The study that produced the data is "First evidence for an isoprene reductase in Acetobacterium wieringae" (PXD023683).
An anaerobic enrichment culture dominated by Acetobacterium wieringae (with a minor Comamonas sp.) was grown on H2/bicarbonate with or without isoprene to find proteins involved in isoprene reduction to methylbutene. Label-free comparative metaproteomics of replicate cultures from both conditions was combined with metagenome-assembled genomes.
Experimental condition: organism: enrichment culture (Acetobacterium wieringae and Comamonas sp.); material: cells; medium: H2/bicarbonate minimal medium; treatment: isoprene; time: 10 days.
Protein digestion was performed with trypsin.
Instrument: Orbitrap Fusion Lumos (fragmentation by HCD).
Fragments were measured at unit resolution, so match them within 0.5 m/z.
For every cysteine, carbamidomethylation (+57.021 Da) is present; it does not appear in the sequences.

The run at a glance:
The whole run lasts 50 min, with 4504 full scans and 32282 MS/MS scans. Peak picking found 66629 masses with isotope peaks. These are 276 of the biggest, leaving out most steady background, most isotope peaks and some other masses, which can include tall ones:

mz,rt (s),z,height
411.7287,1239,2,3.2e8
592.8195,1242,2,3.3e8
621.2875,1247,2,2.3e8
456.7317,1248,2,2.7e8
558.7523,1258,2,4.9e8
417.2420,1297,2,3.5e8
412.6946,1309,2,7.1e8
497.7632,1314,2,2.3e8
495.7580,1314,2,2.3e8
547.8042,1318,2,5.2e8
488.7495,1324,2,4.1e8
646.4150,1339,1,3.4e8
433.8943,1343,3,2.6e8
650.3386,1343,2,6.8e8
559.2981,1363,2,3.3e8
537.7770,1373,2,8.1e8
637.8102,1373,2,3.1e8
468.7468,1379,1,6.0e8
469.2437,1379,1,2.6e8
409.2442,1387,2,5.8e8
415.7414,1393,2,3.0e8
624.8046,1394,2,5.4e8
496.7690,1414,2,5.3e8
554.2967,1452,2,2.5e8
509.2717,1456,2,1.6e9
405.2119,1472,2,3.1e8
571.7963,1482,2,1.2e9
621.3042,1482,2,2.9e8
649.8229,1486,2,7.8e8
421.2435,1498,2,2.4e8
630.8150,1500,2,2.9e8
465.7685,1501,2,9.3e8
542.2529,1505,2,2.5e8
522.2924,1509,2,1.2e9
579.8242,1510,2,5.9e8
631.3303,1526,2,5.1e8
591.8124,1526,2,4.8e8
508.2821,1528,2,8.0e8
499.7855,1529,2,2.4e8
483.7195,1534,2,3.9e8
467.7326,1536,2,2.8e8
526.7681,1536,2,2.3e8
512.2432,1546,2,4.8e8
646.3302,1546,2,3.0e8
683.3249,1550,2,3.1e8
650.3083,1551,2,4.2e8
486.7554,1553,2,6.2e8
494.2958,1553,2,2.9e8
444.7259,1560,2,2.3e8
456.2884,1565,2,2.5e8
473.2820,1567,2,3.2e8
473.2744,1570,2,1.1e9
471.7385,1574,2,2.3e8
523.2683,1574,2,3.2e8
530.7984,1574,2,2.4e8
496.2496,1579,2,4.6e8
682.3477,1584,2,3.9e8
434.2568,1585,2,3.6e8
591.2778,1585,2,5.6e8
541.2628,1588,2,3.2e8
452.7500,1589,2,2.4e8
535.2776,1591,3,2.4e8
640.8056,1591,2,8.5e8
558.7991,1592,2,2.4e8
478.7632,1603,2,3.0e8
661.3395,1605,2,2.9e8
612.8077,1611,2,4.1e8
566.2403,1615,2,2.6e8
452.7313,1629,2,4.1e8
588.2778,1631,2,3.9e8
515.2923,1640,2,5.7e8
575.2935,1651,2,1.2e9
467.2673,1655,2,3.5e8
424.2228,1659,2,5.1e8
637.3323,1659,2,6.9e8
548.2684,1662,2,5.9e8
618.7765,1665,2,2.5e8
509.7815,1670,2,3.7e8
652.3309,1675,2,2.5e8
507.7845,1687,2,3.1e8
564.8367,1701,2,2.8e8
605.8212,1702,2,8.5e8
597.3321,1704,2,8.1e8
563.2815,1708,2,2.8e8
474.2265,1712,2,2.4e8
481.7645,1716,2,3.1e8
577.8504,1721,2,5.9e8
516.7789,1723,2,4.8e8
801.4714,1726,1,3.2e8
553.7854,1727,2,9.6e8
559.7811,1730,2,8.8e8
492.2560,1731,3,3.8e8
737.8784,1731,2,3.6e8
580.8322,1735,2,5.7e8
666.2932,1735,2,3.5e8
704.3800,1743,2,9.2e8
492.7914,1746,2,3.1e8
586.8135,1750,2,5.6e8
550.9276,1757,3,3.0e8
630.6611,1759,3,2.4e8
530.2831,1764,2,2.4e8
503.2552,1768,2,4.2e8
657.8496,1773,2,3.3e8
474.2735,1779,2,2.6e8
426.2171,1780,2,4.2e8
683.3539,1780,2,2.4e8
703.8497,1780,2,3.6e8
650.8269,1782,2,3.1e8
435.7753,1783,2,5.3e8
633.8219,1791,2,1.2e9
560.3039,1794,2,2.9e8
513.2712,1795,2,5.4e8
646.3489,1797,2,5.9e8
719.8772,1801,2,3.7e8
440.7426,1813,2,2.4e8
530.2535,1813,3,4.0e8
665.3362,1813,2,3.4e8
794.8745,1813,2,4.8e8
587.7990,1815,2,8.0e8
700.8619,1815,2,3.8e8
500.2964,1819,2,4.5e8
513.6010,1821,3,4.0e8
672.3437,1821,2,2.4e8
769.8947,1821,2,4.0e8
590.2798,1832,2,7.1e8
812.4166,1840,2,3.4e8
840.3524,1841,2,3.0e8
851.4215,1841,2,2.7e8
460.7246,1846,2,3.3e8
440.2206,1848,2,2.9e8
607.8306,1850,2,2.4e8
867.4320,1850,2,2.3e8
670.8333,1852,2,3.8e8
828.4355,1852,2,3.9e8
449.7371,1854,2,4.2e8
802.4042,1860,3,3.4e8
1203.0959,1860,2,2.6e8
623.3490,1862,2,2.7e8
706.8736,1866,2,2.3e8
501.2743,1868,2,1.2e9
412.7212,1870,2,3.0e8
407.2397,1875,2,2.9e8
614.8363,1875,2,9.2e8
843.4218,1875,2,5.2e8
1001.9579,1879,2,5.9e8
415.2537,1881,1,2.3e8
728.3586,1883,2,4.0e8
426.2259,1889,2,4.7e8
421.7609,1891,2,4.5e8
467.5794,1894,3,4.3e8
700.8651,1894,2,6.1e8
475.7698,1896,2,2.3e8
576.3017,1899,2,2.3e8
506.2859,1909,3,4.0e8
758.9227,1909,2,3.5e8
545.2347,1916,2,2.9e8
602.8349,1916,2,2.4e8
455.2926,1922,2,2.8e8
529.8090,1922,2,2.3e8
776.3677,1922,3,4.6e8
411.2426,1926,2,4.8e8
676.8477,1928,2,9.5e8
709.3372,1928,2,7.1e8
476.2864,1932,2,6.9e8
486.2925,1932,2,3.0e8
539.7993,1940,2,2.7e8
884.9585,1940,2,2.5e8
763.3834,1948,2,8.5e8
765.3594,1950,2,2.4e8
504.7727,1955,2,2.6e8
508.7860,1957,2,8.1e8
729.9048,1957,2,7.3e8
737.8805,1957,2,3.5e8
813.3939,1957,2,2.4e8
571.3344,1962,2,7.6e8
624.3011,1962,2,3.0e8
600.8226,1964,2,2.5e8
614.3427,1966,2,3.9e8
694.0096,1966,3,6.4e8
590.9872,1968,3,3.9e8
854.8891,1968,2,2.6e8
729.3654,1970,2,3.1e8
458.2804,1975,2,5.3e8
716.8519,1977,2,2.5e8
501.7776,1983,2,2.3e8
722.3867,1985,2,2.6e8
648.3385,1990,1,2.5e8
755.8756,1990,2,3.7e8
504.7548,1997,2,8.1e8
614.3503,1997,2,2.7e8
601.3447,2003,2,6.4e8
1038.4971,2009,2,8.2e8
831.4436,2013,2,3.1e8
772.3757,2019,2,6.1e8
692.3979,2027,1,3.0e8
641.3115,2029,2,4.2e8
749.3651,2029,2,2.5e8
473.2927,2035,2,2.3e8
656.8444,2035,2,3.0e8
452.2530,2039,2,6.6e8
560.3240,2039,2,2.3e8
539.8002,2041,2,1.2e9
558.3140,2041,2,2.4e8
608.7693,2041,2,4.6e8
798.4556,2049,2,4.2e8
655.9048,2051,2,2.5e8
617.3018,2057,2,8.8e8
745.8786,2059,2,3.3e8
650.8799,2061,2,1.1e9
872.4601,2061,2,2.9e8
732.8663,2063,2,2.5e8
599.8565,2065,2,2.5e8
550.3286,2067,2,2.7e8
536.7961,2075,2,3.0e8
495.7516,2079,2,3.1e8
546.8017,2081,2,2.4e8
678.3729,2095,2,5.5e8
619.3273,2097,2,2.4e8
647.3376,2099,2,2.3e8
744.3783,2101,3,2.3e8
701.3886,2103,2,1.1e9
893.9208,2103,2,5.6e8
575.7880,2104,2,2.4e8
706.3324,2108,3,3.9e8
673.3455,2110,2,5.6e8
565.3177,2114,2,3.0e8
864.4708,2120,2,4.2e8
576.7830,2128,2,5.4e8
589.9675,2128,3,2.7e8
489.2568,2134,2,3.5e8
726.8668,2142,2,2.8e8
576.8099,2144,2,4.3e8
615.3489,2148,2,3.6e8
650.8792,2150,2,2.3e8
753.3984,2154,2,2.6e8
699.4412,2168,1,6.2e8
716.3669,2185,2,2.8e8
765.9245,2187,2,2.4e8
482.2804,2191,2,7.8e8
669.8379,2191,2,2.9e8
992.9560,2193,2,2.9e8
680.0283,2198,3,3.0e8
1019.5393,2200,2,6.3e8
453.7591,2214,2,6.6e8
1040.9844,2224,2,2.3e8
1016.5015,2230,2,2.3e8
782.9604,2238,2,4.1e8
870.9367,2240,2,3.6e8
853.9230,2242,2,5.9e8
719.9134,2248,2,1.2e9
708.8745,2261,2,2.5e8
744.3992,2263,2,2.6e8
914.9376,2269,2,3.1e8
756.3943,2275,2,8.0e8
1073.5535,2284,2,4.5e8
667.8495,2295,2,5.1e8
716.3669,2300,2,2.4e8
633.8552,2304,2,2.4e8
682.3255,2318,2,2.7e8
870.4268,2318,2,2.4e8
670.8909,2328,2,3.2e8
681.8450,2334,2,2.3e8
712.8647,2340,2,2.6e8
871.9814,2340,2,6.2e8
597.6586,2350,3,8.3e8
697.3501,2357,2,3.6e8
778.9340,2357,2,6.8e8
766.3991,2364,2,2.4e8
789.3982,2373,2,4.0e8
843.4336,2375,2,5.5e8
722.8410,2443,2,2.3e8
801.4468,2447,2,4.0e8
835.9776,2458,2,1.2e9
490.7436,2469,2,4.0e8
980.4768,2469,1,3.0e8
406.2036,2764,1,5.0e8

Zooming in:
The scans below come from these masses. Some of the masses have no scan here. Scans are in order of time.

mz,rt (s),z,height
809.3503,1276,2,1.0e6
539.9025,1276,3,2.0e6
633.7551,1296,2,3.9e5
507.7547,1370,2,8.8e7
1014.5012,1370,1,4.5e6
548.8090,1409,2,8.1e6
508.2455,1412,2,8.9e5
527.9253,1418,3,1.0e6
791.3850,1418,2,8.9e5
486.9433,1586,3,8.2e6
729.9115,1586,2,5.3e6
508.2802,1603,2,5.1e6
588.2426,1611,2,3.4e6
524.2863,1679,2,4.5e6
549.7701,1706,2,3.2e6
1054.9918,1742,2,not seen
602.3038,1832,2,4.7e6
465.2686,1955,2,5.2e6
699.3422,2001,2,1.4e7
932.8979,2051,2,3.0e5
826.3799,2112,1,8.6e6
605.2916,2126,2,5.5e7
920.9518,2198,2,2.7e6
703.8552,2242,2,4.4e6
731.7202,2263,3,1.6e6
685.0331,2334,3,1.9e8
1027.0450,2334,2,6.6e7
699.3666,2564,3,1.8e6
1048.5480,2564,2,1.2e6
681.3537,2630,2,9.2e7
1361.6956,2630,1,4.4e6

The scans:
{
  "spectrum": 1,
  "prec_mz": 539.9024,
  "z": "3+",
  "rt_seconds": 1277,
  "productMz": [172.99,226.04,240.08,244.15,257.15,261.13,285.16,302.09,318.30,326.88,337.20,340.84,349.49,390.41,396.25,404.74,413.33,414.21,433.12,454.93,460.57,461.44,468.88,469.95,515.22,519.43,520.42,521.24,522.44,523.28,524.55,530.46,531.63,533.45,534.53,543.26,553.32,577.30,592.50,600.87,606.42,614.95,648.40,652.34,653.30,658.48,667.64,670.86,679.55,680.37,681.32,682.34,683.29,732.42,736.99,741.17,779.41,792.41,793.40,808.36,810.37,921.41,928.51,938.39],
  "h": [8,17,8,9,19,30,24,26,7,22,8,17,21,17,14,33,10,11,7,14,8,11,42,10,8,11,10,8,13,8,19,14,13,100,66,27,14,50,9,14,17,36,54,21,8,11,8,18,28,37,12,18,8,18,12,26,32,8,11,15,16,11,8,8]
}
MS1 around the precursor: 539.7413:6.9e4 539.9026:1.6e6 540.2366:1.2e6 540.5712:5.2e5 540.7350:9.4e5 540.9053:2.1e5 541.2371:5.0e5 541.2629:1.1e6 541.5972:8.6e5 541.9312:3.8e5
Explained peaks: 261.13 y2+ +NK; 553.32 y4+ +YE; 682.34 y5+ +E; 810.37 y6+ +Q; 938.39 y7+ +Q; 667.64 y10++ +EEH; 741.17 y11++ +F; 285.16 b2+ +HF; 414.21 b3+ +E; 543.26 b4+ +E; 680.37 b5+ +H; 340.84 b5++; 808.36 b6+ +Q; 404.74 b6++; 468.88 b7++ +Q; 533.45 b8++ +E; 614.95 b9++ +Y; 679.55 b10++ +E; 244.15 y2-NH3+; 792.41 y6-H2O+; 793.40 y6-NH3+; 921.41 y7-NH3+; 257.15 a2+; 515.22 a4+; 652.34 a5+; 681.32 b5+ isotope; 683.29 y5+ isotope
Shortlist:
#1 HFEEHQQEYENK (confidence 0.99)

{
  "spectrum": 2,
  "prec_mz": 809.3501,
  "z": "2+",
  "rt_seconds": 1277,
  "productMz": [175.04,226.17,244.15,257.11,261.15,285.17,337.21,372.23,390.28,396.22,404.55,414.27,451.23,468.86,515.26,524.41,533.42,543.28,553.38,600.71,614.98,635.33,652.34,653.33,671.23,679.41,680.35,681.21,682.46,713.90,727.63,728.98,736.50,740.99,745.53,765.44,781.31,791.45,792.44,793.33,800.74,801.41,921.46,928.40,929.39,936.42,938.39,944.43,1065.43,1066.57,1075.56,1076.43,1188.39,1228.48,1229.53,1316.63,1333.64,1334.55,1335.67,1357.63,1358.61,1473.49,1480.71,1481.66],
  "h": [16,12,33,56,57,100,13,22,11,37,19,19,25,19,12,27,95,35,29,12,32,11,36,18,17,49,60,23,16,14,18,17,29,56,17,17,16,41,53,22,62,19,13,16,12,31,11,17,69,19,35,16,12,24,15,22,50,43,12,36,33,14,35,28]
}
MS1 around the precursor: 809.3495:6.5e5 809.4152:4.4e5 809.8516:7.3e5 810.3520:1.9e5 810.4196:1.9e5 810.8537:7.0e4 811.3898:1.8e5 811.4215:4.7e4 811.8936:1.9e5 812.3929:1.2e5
Same neutral mass as scan 1, in a different charge state and at about the same time. Recurring here: scan 1's b7++, b8++, b9++, b10++, y2+, y4+, y7+ and y11++.
Explained peaks: 261.15 y2+ +NK; 390.28 y3+ +E; 553.38 y4+ +Y; 938.39 y7+ +QQE; 1075.56 y8+ +H; 1333.64 y10+ +EE; 1480.71 y11+ +F; 740.99 y11++; 285.17 b2+ +HF; 414.27 b3+ +E; 543.28 b4+ +E; 680.35 b5+ +H; 936.42 b7+ +QQ; 468.86 b7++; 1065.43 b8+ +E; 533.42 b8++; 1228.48 b9+ +Y; 614.98 b9++; 1357.63 b10+ +E; 679.41 b10++; 736.50 b11++ +N; 244.15 y2-NH3+; 372.23 y3-H2O+; 921.46 y7-NH3+; 1316.63 y10-NH3+; 396.22 b3-H2O+; 257.11 a2+; 515.26 a4+; 652.34 a5+; 800.74 precursor-H2O++; 681.21 b5+ isotope; 1066.57 b8+ isotope; 1076.43 y8+ isotope; 1229.53 b9+ isotope; 1334.55 y10+ isotope; 1358.61 b10+ isotope; 1481.66 y11+ isotope
Shortlist:
#1 HFEEHQQEYENK (confidence 0.99)

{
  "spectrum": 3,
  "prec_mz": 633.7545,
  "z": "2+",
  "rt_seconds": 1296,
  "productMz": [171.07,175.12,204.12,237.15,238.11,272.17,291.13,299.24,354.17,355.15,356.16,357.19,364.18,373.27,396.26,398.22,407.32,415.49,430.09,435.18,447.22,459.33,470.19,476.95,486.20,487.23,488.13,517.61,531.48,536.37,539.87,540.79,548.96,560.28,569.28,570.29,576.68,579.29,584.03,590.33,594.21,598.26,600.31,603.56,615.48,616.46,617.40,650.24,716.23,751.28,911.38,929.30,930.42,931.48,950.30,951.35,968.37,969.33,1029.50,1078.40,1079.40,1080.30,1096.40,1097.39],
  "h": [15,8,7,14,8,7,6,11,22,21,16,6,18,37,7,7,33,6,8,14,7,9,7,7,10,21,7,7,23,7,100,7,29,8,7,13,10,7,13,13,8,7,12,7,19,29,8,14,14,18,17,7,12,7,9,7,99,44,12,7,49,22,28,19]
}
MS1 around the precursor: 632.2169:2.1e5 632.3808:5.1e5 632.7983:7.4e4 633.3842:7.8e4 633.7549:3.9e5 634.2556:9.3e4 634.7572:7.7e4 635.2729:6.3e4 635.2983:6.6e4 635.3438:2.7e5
Explained peaks: -
Shortlist: unknown

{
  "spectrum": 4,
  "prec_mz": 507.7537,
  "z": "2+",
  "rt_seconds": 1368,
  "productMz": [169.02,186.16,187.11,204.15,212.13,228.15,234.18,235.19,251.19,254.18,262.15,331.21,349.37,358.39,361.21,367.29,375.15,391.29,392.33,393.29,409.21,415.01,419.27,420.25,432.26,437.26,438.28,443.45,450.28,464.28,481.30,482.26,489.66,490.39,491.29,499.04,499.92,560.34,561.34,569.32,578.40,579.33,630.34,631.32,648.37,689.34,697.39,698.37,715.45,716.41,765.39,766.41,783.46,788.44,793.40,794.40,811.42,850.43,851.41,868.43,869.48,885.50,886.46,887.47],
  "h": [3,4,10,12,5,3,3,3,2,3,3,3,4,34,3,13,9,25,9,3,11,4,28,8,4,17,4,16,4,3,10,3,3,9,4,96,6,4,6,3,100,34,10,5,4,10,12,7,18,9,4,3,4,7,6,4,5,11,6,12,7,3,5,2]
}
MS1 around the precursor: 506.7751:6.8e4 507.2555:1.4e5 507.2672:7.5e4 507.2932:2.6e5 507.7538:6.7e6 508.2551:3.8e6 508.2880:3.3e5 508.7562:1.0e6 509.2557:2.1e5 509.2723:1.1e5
Explained peaks: 204.15 y2+ +GK; 367.29 y3+ +Y; 481.30 y4+ +N; 578.40 y5+ +P; 715.45 y6+ +H; 358.39 y6++; 885.50 y8+ +GI; 443.45 y8++; 187.11 b2+ +EG; 437.26 b4+ +IH; 648.37 b6+ +PN; 868.43 b8+ +YG; 186.16 y2-H2O+; 464.28 y4-NH3+; 560.34 y5-H2O+; 561.34 y5-NH3+; 697.39 y6-H2O+; 169.02 b2-H2O+; 419.27 b4-H2O+; 630.34 b6-H2O+; 793.40 b7-H2O+; 850.43 b8-H2O+; 783.46 a7+; 499.04 precursor-H2O++; 420.25 b4-H2O+ isotope; 438.28 b4+ isotope; 482.26 y4+ isotope; 579.33 y5+ isotope; 716.41 y6+ isotope; 869.48 b8+ isotope
Shortlist:
#1 EGIHPNYGK (confidence 0.99)

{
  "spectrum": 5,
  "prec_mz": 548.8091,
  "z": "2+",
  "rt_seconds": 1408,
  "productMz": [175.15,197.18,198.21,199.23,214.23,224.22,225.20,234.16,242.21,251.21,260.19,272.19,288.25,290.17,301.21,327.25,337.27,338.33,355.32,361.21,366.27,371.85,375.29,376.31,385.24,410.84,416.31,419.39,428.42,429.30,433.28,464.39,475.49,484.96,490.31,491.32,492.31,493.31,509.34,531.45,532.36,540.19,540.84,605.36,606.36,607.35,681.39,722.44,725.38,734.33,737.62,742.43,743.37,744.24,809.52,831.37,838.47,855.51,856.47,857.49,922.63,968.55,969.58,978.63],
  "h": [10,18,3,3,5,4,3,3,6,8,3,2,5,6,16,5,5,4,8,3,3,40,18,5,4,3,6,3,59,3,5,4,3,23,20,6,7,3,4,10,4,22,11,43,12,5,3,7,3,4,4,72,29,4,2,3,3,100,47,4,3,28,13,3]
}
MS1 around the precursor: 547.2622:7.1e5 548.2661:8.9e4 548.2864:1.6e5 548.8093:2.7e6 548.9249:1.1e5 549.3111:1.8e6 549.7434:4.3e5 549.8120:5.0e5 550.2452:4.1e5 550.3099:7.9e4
Explained peaks: 175.15 y1+ +R; 288.25 y2+ +L; 375.29 y3+ +S; 490.31 y4+ +D; 605.36 y5+ +D; 742.43 y6+ +H; 371.85 y6++; 855.51 y7+ +L; 428.42 y7++; 968.55 y8+ +I; 484.96 y8++; 242.21 b2+ +KI; 355.32 b3+ +L; 492.31 b4+ +H; 607.35 b5+ +D; 722.44 b6+ +D; 809.52 b7+ +S; 922.63 b8+ +L; 725.38 y6-NH3+; 838.47 y7-NH3+; 224.22 b2-H2O+; 337.27 b3-H2O+; 214.23 a2+; 327.25 a3+; 464.39 a4+; 540.19 precursor-H2O++; 376.31 y3+ isotope; 491.32 y4+ isotope; 493.31 b4+ isotope; 606.36 y5+ isotope; 743.37 y6+ isotope; 856.47 y7+ isotope; 969.58 y8+ isotope
Shortlist:
#1 KILHDDSLR (confidence 0.99)

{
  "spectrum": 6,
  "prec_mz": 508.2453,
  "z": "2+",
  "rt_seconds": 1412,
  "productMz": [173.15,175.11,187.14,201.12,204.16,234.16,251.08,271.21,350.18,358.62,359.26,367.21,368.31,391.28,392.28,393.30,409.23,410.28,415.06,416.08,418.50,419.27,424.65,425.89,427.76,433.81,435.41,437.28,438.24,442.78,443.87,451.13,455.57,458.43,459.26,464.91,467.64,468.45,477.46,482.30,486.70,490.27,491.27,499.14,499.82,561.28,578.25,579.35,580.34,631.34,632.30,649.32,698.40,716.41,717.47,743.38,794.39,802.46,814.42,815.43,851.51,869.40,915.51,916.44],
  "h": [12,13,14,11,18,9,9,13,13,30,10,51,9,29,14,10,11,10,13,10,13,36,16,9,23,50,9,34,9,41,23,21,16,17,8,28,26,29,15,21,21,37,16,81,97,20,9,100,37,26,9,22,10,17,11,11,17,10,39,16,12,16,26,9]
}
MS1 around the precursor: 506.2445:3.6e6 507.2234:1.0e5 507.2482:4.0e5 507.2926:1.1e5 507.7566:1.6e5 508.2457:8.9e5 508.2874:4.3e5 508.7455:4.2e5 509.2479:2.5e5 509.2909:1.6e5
Relative to scan 4, the neutral mass is about 0.98 Da heavier. The peaks in common include scan 4's b2+, b4+, y2+ and y3+.
Explained peaks: 204.16 y2+ +GK; 367.21 y3+ +Y; 482.30 y4+ +N[Deamidated]; 579.35 y5+ +P; 716.41 y6+ +H; 187.14 b2+ +EG; 437.28 b4+ +IH; 649.32 b6+ +PN[Deamidated]; 869.40 b8+ +YG; 419.27 b4-H2O+; 631.34 b6-H2O+; 794.39 b7-H2O+; 851.51 b8-H2O+; 499.14 precursor-H2O++; 368.31 y3+ isotope; 438.24 b4+ isotope; 580.34 y5+ isotope
Shortlist:
#1 EGIHPN[Deamidated]YGK (confidence 0.99)

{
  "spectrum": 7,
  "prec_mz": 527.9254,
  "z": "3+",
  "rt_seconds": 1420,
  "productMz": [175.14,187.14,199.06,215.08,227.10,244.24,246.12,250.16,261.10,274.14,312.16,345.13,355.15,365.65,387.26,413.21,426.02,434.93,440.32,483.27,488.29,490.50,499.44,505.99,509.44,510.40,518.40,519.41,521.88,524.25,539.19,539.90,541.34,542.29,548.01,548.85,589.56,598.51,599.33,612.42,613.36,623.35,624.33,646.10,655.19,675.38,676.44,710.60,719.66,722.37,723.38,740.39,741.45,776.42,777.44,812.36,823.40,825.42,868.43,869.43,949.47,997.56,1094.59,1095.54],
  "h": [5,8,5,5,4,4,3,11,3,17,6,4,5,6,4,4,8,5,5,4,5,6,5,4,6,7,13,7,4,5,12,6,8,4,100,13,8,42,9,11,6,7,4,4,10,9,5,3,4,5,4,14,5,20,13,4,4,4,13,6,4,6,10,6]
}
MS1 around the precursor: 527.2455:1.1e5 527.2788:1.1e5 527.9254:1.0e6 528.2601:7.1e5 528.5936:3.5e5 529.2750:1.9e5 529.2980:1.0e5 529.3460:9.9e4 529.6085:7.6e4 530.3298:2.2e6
Explained peaks: 175.14 y1+ +R; 312.16 y2+ +H; 440.32 y3+ +Q; 541.34 y4+ +T; 612.42 y5+ +A; 740.39 y6+ +Q; 868.43 y7+ +Q; 434.93 y7++; 997.56 y8+ +E; 499.44 y8++; 1094.59 y9+ +P; 548.01 y9++; 598.51 y10++ +T; 655.19 y11++ +L; 274.14 b3+ +SGE; 387.26 b4+ +L; 488.29 b5+ +T; 722.37 y6-H2O+; 825.42 b8-NH3+; 246.12 a3+; 542.29 y4+ isotope; 613.36 y5+ isotope; 741.45 y6+ isotope; 869.43 y7+ isotope; 1095.54 y9+ isotope
Shortlist:
#1 SGELTPEQQATQHR (confidence 0.99)

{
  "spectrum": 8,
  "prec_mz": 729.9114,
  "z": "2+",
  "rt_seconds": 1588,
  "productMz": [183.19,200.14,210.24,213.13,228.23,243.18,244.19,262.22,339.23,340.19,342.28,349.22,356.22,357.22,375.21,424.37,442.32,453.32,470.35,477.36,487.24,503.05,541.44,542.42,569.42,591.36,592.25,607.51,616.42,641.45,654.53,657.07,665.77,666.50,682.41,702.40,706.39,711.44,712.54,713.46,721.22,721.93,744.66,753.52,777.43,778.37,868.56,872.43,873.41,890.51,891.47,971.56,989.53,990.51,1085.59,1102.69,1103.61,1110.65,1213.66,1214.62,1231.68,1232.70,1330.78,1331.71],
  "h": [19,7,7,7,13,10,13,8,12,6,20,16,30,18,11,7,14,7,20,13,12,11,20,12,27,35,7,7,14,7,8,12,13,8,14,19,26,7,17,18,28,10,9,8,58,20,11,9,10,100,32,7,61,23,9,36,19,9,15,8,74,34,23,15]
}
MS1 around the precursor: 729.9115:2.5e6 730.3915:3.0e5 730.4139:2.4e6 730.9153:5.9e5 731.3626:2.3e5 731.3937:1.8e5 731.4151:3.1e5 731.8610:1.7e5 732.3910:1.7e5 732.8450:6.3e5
Explained peaks: 262.22 y2+ +DK; 349.22 y3+ +S; 477.36 y4+ +K; 591.36 y5+ +N; 706.39 y6+ +D; 777.43 y7+ +A; 890.51 y8+ +I; 989.53 y9+ +V; 1102.69 y10+ +L; 1231.68 y11+ +E; 616.42 y11++; 1330.78 y12+ +V; 228.23 b2+ +KV; 357.22 b3+ +E; 470.35 b4+ +L; 569.42 b5+ +V; 682.41 b6+ +I; 753.52 b7+ +A; 868.56 b8+ +D; 1110.65 b10+ +NK; 244.19 y2-H2O+; 971.56 y9-H2O+; 1085.59 y10-NH3+; 1213.66 y11-H2O+; 607.51 y11-H2O++; 210.24 b2-H2O+; 339.23 b3-H2O+; 453.32 b4-NH3+; 200.14 a2+; 442.32 a4+; 541.44 a5+; 654.53 a6+; 657.07 b12++ or y12-H2O++; 721.22 precursor-H2O++; 592.25 y5+ isotope; 778.37 y7+ isotope; 891.47 y8+ isotope; 990.51 y9+ isotope; 1103.61 y10+ isotope; 1214.62 y11-H2O+ isotope; 1232.70 y11+ isotope; 1331.71 y12+ isotope
Shortlist:
#1 KVELVIADNKSDK (confidence 0.99)

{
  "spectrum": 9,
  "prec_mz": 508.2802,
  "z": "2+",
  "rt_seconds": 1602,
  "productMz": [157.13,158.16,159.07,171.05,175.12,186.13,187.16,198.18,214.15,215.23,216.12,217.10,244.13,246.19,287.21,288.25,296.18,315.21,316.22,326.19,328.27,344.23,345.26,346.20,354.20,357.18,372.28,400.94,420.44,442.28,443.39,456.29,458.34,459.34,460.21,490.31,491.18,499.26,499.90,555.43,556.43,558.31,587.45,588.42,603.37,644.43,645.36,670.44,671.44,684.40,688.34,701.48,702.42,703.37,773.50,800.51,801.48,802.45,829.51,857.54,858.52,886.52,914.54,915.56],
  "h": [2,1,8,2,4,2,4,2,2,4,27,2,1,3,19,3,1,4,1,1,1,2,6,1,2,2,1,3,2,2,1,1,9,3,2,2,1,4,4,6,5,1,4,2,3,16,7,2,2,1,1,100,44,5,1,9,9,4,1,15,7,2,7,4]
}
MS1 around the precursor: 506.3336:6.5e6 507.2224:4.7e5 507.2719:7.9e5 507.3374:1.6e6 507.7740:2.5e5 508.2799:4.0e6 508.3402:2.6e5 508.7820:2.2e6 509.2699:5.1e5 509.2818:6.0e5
Explained peaks: 175.12 y1+ +R; 246.19 y2+ +A; 345.26 y3+ +V; 458.34 y4+ +I; 587.45 y5+ +E; 644.43 y6+ +G; 701.48 y7+ +G; 800.51 y8+ +V; 400.94 y8++; 857.54 y9+ +G; 914.54 y10+ +G; 159.07 b2+ +TG; 216.12 b3+ +G; 315.21 b4+ +V; 671.44 b8+; 157.13 y1-H2O+; 354.20 b5-H2O+; 287.21 a4+; 344.23 a5+; 459.34 y4+ isotope; 588.42 y5+ isotope; 645.36 y6+ isotope; 702.42 y7+ isotope; 858.52 y9+ isotope; 915.56 y10+ isotope
Shortlist:
#1 TGGVGGEIVAR (confidence 0.99)

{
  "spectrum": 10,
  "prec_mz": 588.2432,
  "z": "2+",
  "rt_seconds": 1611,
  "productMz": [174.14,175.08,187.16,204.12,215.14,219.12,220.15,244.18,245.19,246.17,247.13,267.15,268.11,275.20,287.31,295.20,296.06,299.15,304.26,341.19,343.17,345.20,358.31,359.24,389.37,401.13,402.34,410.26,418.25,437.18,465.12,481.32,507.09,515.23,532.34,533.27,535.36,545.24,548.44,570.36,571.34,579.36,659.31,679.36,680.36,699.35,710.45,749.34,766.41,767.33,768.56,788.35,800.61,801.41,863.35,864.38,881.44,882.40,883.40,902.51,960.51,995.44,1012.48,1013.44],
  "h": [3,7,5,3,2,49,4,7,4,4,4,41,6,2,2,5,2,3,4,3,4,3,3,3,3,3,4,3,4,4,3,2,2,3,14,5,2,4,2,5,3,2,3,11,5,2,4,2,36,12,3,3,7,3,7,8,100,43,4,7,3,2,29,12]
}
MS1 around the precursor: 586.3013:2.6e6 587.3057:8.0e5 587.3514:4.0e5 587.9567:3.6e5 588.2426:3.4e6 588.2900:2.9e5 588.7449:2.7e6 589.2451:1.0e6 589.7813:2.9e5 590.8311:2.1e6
Explained peaks: 175.08 y1+ +R; 304.26 y2+ +E; 418.25 y3+ +N; 532.34 y4+ +N; 679.36 y5+ +F; 766.41 y6+ +S; 881.44 y7+ +D; 1012.48 y8+ +M; 295.20 b2+ +YM; 410.26 b3+ +D; 515.23 y4-NH3+; 749.34 y6-NH3+; 863.35 y7-H2O+; 864.38 y7-NH3+; 995.44 y8-NH3+; 267.15 a2+; 533.27 y4+ isotope; 680.36 y5+ isotope; 767.33 y6+ isotope; 882.40 y7+ isotope; 1013.44 y8+ isotope
Shortlist:
#1 YMDSFNNER (confidence 0.99)

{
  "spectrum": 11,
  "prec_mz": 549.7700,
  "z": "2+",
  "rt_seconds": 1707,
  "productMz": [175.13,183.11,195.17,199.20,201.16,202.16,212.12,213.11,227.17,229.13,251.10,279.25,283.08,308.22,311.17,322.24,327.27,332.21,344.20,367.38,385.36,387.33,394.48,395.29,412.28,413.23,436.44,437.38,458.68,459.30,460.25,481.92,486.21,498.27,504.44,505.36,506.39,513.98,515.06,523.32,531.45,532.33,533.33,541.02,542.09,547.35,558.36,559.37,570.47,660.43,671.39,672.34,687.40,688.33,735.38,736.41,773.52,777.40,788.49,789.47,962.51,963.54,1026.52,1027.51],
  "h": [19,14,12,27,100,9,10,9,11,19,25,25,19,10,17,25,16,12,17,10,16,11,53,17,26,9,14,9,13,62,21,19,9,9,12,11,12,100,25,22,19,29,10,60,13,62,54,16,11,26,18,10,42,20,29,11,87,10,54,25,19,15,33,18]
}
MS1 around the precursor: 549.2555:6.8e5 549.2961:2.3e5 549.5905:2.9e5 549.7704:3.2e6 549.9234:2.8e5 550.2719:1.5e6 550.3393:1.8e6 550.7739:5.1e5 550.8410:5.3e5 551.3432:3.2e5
Explained peaks: 175.13 y1+ +R; 322.24 y2+ +F; 459.30 y3+ +H; 558.36 y4+ +V; 687.40 y5+ +E; 344.20 y5++; 788.49 y6+ +T; 183.11 b2+ +[Gln->pyro-Glu]-QA; 311.17 b4+ +GA; 412.28 b5+ +T; 777.40 b8+ +EVH; 523.32 b6-H2O+; 212.12 a3+; 283.08 a4+; 541.02 precursor-H2O++; 413.23 b5+ isotope; 460.25 y3+ isotope; 559.37 y4+ isotope; 688.33 y5+ isotope; 789.47 y6+ isotope
Shortlist:
#1 [Gln->pyro-Glu]-QAGATEVHFR (confidence 0.99)

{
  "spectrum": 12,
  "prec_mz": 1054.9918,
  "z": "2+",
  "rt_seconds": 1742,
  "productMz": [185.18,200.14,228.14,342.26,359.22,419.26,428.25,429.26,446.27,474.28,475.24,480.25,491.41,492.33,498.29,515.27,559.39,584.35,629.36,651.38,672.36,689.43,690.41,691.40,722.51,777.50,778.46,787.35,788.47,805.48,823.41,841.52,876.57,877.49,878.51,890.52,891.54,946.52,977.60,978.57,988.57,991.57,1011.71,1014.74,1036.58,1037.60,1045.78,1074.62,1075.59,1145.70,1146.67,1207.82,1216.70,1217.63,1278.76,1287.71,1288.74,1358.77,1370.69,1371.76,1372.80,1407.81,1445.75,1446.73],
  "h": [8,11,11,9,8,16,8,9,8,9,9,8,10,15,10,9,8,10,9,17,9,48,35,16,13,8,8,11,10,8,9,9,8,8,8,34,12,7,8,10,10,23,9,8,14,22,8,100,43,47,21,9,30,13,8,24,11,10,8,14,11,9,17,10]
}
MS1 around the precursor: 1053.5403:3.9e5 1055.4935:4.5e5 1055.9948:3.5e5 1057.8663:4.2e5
Explained peaks: 491.41 y5+; 651.38 y6+ +C; 722.51 y7+ +A; 890.52 y9+ +PA; 977.60 y10+ +S; 1074.62 y11+ +P; 1145.70 y12+ +A; 1216.70 y13+ +A; 1287.71 y14+ +A; 1358.77 y15+ +A; 1445.75 y16+ +S; 228.14 b2+ +QV; 359.22 b3+ +M; 446.27 b4+ +S; 474.28 y5-NH3+; 342.26 b3-NH3+; 428.25 b4-H2O+; 429.26 b4-NH3+; 515.27 b5-H2O+; 805.48 b8-NH3+; 946.52 b10-H2O+; 1370.69 b15-NH3+; 200.14 a2+; 891.54 y9+ isotope; 1075.59 y11+ isotope; 1146.67 y12+ isotope; 1217.63 y13+ isotope; 1288.74 y14+ isotope; 1446.73 y16+ isotope
Shortlist:
#1 QVMSSMSAAAAPSPAACGTVSK (confidence 0.99)

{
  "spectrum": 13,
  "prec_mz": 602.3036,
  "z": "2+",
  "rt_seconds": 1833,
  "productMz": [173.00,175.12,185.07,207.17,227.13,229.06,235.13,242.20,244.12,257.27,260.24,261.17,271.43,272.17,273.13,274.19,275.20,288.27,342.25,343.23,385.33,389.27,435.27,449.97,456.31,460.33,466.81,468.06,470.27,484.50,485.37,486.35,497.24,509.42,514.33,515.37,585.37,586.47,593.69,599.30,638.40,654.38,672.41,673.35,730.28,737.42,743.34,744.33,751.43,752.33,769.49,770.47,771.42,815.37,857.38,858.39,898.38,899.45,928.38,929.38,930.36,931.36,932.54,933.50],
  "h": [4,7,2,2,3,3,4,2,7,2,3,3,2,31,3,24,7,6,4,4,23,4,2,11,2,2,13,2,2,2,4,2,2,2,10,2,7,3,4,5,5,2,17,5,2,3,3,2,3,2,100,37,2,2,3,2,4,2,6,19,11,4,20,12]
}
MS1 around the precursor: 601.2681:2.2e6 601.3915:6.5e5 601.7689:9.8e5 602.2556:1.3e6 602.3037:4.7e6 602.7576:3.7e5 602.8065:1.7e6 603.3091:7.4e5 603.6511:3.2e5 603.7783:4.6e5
Explained peaks: 175.12 y1+ +R; 288.27 y2+ +I; 514.33 y4+ +PE; 585.37 y5+ +A; 672.41 y6+ +S; 769.49 y7+ +P; 385.33 y7++; 932.54 y8+ +Y; 466.81 y8++; 173.00 b2+ +DG; 272.17 b3+ +V; 435.27 b4+ +Y; 497.24 y4-NH3+; 654.38 y6-H2O+; 751.43 y7-H2O+; 898.38 b9-H2O+; 244.12 a3+; 515.37 y4+ isotope; 586.47 y5+ isotope; 673.35 y6+ isotope; 770.47 y7+ isotope; 933.50 y8+ isotope
Shortlist:
#1 DGVYPSAPEIR (confidence 0.99)

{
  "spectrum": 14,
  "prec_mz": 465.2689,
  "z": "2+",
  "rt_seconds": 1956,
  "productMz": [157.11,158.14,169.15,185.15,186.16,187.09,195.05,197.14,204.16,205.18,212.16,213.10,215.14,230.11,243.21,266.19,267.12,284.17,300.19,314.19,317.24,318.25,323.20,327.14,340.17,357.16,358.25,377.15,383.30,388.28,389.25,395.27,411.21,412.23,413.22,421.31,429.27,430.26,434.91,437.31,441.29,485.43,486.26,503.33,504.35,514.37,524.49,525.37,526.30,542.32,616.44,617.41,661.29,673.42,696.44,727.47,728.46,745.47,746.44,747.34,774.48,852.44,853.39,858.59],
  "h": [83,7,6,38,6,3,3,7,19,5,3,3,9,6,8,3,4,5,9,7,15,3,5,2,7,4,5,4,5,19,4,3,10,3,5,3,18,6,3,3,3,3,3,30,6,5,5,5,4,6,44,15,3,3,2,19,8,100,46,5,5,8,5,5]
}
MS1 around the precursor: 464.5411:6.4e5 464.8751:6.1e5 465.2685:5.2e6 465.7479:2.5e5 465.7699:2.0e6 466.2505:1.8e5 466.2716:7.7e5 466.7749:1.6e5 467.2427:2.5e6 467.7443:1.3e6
Explained peaks: 204.16 y2+ +GK; 317.24 y3+ +L; 388.28 y4+ +A; 503.33 y5+ +D; 616.44 y6+ +I; 745.47 y7+ +E; 858.59 y8+ +L; 185.15 b2+ +AL; 314.19 b3+ +E; 542.32 b5+ +ID; 300.19 y3-NH3+; 486.26 y5-NH3+; 243.21 y5-H2O++; 727.47 y7-H2O+; 157.11 a2+; 389.25 y4+ isotope; 504.35 y5+ isotope; 617.41 y6+ isotope; 746.44 y7+ isotope
Shortlist:
#1 ALEIDALGK (confidence 0.99)

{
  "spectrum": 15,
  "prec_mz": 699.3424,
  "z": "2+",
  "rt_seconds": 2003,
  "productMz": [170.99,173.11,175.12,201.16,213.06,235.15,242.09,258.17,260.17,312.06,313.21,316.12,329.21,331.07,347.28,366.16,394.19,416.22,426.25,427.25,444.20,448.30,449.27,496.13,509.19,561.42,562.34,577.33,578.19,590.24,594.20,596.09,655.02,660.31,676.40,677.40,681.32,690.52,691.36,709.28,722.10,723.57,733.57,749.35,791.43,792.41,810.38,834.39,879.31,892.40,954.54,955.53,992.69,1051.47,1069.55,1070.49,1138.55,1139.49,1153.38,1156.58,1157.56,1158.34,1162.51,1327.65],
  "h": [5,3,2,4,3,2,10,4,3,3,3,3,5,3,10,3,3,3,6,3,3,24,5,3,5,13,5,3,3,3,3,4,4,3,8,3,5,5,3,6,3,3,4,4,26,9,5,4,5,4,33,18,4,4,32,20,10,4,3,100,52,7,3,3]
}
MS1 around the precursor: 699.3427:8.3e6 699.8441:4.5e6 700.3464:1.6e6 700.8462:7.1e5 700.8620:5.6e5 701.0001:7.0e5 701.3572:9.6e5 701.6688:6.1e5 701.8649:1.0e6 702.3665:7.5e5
Explained peaks: 260.17 y2+ +LK; 347.28 y3+ +S; 448.30 y4+ +T; 561.42 y5+ +I; 676.40 y6+ +D; 791.43 y7+ +D; 954.54 y8+ +Y; 1069.55 y9+ +D; 1156.58 y10+ +S; 242.09 b3+ +AGI; 329.21 b4+ +S; 444.20 b5+ +D; 1051.47 b10+; 1138.55 b11+ +S; 426.25 b5-H2O+; 416.22 a5+; 690.52 precursor-H2O++; 449.27 y4+ isotope; 562.34 y5+ isotope; 677.40 y6+ isotope; 792.41 y7+ isotope; 955.53 y8+ isotope; 1070.49 y9+ isotope; 1157.56 y10+ isotope
Shortlist:
#1 AGISDYDDITSLK (confidence 0.99)

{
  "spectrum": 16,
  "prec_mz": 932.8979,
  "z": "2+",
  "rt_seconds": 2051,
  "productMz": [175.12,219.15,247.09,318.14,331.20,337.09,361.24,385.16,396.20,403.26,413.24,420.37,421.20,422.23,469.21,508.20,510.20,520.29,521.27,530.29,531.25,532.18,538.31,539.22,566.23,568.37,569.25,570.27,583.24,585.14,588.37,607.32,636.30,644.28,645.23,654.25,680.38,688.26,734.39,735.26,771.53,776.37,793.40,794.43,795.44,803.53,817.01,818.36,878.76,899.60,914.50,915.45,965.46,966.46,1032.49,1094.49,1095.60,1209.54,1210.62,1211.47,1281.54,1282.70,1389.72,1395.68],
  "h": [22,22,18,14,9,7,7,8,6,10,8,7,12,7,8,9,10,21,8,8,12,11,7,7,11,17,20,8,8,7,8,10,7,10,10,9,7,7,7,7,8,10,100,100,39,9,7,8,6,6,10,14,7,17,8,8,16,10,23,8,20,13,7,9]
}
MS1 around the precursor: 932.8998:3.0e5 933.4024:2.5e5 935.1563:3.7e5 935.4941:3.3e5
Explained peaks: 569.25 y4+; 1032.49 y8+; 1389.72 y11+ +DEL; 1209.54 b11+; 794.43 y13-H2O++; 803.53 y6+ or y13++; 570.27 y4+ isotope
Shortlist:
#1 SATSEDELNDFSQMYK (confidence 0.40)

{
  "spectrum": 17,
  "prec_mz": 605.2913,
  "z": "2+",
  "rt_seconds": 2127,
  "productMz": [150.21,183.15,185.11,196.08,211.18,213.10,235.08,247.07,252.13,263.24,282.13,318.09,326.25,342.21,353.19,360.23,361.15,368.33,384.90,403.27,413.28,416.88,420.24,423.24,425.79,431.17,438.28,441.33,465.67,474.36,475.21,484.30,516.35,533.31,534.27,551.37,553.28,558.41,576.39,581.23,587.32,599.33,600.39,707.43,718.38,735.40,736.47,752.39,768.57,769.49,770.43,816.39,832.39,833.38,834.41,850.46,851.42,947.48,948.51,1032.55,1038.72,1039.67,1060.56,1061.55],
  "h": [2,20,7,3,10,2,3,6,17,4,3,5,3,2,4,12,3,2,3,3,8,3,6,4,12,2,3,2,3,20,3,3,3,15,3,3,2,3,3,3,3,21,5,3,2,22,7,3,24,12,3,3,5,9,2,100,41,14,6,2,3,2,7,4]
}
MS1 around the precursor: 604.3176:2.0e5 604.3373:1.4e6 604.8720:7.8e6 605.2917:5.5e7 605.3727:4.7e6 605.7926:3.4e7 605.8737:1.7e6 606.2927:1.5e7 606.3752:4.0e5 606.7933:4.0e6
Explained peaks: 150.21 y1+ +M; 263.24 y2+ +I; 360.23 y3+ +P; 475.21 y4+ +D; 252.13 b2+ +NH; 420.24 b4+ +PA; 533.31 b5+ +L; 735.40 b7+ +AM; 850.46 b8+ +D; 425.79 b8++; 947.48 b9+ +P; 474.36 b9++; 1060.56 b10+ +I; 342.21 y3-H2O+; 235.08 b2-NH3+; 403.27 b4-NH3+; 516.35 b5-NH3+; 587.32 b6-NH3+; 718.38 b7-NH3+; 832.39 b8-H2O+; 833.38 b8-NH3+; 576.39 a6+; 707.43 a7+; 1032.55 a10+; 361.15 y3+ isotope; 534.27 b5+ isotope; 736.47 b7+ isotope; 834.41 b8-NH3+ isotope; 851.42 b8+ isotope; 948.51 b9+ isotope; 1061.55 b10+ isotope
Shortlist:
#1 NHPALAMDPIM (confidence 0.99)

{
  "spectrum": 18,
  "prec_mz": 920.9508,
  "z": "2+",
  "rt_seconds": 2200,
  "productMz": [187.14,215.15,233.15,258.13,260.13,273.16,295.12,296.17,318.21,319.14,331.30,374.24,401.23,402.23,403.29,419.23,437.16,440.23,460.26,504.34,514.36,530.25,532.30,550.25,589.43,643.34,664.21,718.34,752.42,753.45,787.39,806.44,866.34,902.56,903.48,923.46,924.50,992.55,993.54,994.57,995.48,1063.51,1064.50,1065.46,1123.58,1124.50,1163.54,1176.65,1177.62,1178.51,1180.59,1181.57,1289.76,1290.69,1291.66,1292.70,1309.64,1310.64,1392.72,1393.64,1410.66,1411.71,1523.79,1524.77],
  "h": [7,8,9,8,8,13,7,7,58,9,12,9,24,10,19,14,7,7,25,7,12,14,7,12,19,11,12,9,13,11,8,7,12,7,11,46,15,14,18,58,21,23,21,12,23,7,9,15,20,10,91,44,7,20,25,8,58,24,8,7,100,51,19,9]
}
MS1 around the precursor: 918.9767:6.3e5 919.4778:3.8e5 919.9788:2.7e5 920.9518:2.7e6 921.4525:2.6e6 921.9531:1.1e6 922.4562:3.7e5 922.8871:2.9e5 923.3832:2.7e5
Explained peaks: 260.13 y2+ +LK; 331.30 y3+ +A; 460.26 y4+ +E; 589.43 y5+ +E; 752.42 y6+ +Y; 866.34 y7+ +N; 923.46 y8+ +G; 994.57 y9+ +A; 1123.58 y10+ +E; 1180.59 y11+ +G; 1309.64 y12+ +E; 1410.66 y13+ +T; 1523.79 y14+ +L; 318.21 b3+ +LGF; 532.30 b5+ +LT; 718.34 b7+ +EG; 1163.54 y11-NH3+; 1291.66 y12-H2O+; 1392.72 y13-H2O+; 514.36 b5-H2O+; 643.34 b6-H2O+; 403.29 a4+; 504.34 a5+; 924.50 y8+ isotope; 995.48 y9+ isotope; 1124.50 y10+ isotope; 1181.57 y11+ isotope; 1310.64 y12+ isotope; 1411.71 y13+ isotope; 1524.77 y14+ isotope
Shortlist:
#1 LGFLTEGEAGNYEEALK (confidence 0.99)

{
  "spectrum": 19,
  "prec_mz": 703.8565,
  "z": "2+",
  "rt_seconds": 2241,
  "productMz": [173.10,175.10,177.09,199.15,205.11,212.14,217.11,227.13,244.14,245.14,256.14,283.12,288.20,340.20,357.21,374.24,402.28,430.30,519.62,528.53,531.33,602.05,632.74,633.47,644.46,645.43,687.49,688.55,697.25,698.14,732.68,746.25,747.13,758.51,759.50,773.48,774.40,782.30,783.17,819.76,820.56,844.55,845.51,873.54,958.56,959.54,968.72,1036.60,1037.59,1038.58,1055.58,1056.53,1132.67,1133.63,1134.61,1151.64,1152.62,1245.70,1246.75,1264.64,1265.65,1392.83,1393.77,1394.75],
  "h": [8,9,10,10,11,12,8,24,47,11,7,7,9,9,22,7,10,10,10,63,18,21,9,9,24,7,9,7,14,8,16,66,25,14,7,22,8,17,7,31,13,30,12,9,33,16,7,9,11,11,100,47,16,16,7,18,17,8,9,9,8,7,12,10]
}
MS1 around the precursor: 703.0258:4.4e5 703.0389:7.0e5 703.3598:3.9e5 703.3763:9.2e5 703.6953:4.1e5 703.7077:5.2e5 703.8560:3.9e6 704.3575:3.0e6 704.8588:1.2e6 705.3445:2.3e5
Explained peaks: 175.10 y1+ +R; 288.20 y2+ +L; 402.28 y3+ +N; 531.33 y4+ +E; 644.46 y5+ +L; 773.48 y6+ +E; 844.55 y7+ +A; 958.56 y8+ +N; 1055.58 y9+ +P; 528.53 y9++; 602.05 y10++ +F; 205.11 b2+ +GF; 1037.59 y9-H2O+; 1038.58 y9-NH3+; 177.09 a2+; 645.43 y5+ isotope; 774.40 y6+ isotope; 845.51 y7+ isotope; 959.54 y8+ isotope; 1056.53 y9+ isotope
Shortlist:
#1 GFFPNAELENLR (confidence 0.99)

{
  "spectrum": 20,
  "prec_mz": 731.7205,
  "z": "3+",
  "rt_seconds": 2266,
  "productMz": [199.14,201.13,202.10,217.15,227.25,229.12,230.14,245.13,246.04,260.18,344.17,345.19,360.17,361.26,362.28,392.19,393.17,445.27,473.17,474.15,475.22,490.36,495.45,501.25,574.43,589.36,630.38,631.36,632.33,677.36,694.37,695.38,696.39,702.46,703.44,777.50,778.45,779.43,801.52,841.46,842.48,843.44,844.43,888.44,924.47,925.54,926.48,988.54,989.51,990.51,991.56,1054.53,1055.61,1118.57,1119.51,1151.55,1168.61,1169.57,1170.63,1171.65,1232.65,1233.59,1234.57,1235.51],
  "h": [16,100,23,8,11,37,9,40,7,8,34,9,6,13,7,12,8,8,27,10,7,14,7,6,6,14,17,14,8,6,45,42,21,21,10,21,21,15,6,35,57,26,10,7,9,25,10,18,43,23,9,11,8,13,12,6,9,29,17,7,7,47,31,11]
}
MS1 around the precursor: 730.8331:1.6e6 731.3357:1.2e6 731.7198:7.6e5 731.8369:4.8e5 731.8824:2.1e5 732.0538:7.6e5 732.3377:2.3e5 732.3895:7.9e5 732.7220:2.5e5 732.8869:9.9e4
Explained peaks: 260.18 y2+ +LK; 589.36 y5+ +NTN; 702.46 y6+ +I; 801.52 y7+ +V; 888.44 y8+ +S; 694.37 y18+++; 227.25 b2+ +LL; 199.14 a2+; 703.44 y6+ isotope
Shortlist:
#1 LLIAMKEEDFDSVINTNLK (confidence 0.75)

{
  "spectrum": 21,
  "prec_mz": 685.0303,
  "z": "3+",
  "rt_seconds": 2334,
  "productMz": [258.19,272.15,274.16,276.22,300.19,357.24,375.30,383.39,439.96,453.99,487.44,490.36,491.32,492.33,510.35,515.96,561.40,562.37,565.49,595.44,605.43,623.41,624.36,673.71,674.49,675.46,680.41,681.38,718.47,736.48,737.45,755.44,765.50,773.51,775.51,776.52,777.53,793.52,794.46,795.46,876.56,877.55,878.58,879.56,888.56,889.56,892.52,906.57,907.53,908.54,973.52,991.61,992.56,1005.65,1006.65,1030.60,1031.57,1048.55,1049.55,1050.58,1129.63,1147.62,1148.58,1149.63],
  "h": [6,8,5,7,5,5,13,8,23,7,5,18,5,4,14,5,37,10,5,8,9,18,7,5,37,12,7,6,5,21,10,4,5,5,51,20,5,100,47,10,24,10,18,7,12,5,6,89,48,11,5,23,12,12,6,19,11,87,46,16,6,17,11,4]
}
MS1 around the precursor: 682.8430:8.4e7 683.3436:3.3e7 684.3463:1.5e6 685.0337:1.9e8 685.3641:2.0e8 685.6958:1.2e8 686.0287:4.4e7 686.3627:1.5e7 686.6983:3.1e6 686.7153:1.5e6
Explained peaks: 276.22 y2+ +EK; 375.30 y3+ +V; 490.36 y4+ +D; 561.40 y5+ +A; 674.49 y6+ +L; 775.51 y7+ +T; 876.56 y8+ +T; 991.61 y9+ +D; 1048.55 y10+ +G; 1147.62 y11+ +V; 272.15 b3+ +GVD; 510.35 b5+ +HT; 623.41 b6+ +I; 736.48 b7+ +L; 793.52 b8+ +G; 906.57 b9+ +I; 453.99 b9++; 1005.65 b10+ +V; 258.19 y2-H2O+; 357.24 y3-H2O+; 973.52 y9-H2O+; 1030.60 y10-H2O+; 515.96 y10-H2O++; 1129.63 y11-H2O+; 565.49 y11-H2O++; 605.43 b6-H2O+; 718.47 b7-H2O+; 888.56 b9-H2O+; 773.51 b16-H2O++; 765.50 a8+; 878.58 a9+; 491.32 y4+ isotope; 562.37 y5+ isotope; 624.36 b6+ isotope; 675.46 y6+ isotope; 737.45 b7+ isotope; 776.52 y7+ isotope; 794.46 b8+ isotope; 877.55 y8+ isotope; 907.53 b9+ isotope; 992.56 y9+ isotope; 1006.65 b10+ isotope; 1031.57 y10-H2O+ isotope; 1049.55 y10+ isotope; 1148.58 y11+ isotope
Shortlist:
#1 GVDHTILGIVGDTTLADVEK (confidence 0.99)

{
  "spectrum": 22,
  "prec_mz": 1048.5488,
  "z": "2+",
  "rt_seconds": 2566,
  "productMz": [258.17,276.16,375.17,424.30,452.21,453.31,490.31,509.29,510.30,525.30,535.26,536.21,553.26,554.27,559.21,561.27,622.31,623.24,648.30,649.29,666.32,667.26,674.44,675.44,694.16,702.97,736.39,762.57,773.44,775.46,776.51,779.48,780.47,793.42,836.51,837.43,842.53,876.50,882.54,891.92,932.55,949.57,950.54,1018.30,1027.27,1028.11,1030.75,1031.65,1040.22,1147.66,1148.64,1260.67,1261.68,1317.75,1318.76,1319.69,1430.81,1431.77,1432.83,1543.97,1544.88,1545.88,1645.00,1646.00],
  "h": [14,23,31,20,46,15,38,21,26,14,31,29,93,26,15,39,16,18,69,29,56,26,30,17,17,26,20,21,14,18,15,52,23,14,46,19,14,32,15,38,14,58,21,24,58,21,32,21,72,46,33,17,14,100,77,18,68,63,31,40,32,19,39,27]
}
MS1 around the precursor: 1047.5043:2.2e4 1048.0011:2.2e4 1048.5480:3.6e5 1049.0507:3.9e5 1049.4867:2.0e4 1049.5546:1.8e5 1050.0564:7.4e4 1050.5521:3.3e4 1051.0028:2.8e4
Compared with scan 21, the neutral mass is about 43.01 Da heavier. Recurring here: that scan's y2+, y3+, y4+, y5+, y6+, y7+, y8+ and y11+. Shifted by that mass: scan 21's b5+ to 553.26, b6+ to 666.32, b7+ to 779.48, b8+ to 836.51, b9+ to 949.57.
Explained peaks: 276.16 y2+ +EK; 375.17 y3+ +V; 490.31 y4+ +D; 561.27 y5+ +A; 674.44 y6+ +L; 775.46 y7+ +T; 876.50 y8+ +T; 1147.66 y11+ +VGD; 1260.67 y12+ +I; 1317.75 y13+ +G; 1430.81 y14+ +L; 1543.97 y15+ +I; 1645.00 y16+ +T; 891.92 y17++ +H; 452.21 b4+; 553.26 b5+ +T; 666.32 b6+ +I; 779.48 b7+ +L; 836.51 b8+ +G; 949.57 b9+ +I; 258.17 y2-H2O+; 882.54 y17-H2O++; 535.26 b5-H2O+; 648.30 b6-H2O+; 932.55 b9-NH3+; 424.30 a4+; 525.30 a5+; 453.31 b4+ isotope; 554.27 b5+ isotope; 649.29 b6-H2O+ isotope; 667.26 b6+ isotope; 675.44 y6+ isotope; 780.47 b7+ isotope; 837.43 b8+ isotope; 950.54 b9+ isotope; 1148.64 y11+ isotope; 1261.68 y12+ isotope; 1318.76 y13+ isotope; 1431.77 y14+ isotope; 1544.88 y15+ isotope; 1646.00 y16+ isotope
Shortlist:
#1 [Carbamyl]-GVDHTILGIVGDTTLADVEK (confidence 0.85)

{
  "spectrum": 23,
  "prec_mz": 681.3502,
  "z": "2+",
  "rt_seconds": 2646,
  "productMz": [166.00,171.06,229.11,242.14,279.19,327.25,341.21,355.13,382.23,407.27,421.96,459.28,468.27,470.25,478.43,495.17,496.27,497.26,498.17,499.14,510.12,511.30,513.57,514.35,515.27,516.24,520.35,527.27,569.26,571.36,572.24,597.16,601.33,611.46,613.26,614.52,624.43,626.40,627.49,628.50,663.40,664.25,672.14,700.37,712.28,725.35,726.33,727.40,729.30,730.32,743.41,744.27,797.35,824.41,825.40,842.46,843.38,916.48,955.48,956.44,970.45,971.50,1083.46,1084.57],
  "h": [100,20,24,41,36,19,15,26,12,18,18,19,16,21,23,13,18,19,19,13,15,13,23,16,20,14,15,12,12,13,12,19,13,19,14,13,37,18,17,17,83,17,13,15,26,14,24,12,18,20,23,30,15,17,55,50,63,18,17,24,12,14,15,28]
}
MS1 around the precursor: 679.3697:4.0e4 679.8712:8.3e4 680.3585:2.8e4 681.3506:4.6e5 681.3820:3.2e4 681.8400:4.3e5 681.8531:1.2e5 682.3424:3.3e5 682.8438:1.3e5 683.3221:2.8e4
Explained peaks: 166.00 y1+ +F; 279.19 y2+ +L; 407.27 y4+ +AG; 520.35 y5+ +I; 229.11 b2+ +ID; 743.41 b7+; 842.46 b8+ +V; 955.48 b9+ +I; 1083.46 b11+ +AG; 725.35 b7-H2O+; 726.33 b7-NH3+; 824.41 b8-H2O+; 825.40 b8-NH3+; 727.40 b7-NH3+ isotope
Shortlist:
#1 IDVDENGVIAGLF (confidence 0.99)

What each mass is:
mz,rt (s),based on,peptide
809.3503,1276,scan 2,HFEEHQQEYENK
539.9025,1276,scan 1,HFEEHQQEYENK
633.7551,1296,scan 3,unlabelled
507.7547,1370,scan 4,EGIHPNYGK
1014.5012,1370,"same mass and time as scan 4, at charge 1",EGIHPNYGK
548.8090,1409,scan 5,KILHDDSLR
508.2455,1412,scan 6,EGIHPN[Deamidated]YGK
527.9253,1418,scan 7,SGELTPEQQATQHR
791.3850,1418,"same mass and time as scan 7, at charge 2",SGELTPEQQATQHR
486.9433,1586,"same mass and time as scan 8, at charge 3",KVELVIADNKSDK
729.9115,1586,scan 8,KVELVIADNKSDK
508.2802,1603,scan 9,TGGVGGEIVAR
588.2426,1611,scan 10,YMDSFNNER
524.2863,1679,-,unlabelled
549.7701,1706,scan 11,[Gln->pyro-Glu]-QAGATEVHFR
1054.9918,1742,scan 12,QVMSSMSAAAAPSPAACGTVSK
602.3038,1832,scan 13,DGVYPSAPEIR
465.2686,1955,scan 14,ALEIDALGK
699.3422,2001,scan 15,AGISDYDDITSLK
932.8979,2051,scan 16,SATSEDELNDFSQMYK (only a guess)
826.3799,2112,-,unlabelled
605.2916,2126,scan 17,NHPALAMDPIM
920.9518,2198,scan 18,LGFLTEGEAGNYEEALK
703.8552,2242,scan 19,GFFPNAELENLR
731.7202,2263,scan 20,LLIAMKEEDFDSVINTNLK (uncertain)
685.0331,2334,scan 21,GVDHTILGIVGDTTLADVEK
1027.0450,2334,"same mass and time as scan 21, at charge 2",GVDHTILGIVGDTTLADVEK
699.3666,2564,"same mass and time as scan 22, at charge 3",[Carbamyl]-GVDHTILGIVGDTTLADVEK
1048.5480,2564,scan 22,[Carbamyl]-GVDHTILGIVGDTTLADVEK
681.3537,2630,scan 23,IDVDENGVIAGLF
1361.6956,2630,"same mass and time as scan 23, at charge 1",IDVDENGVIAGLF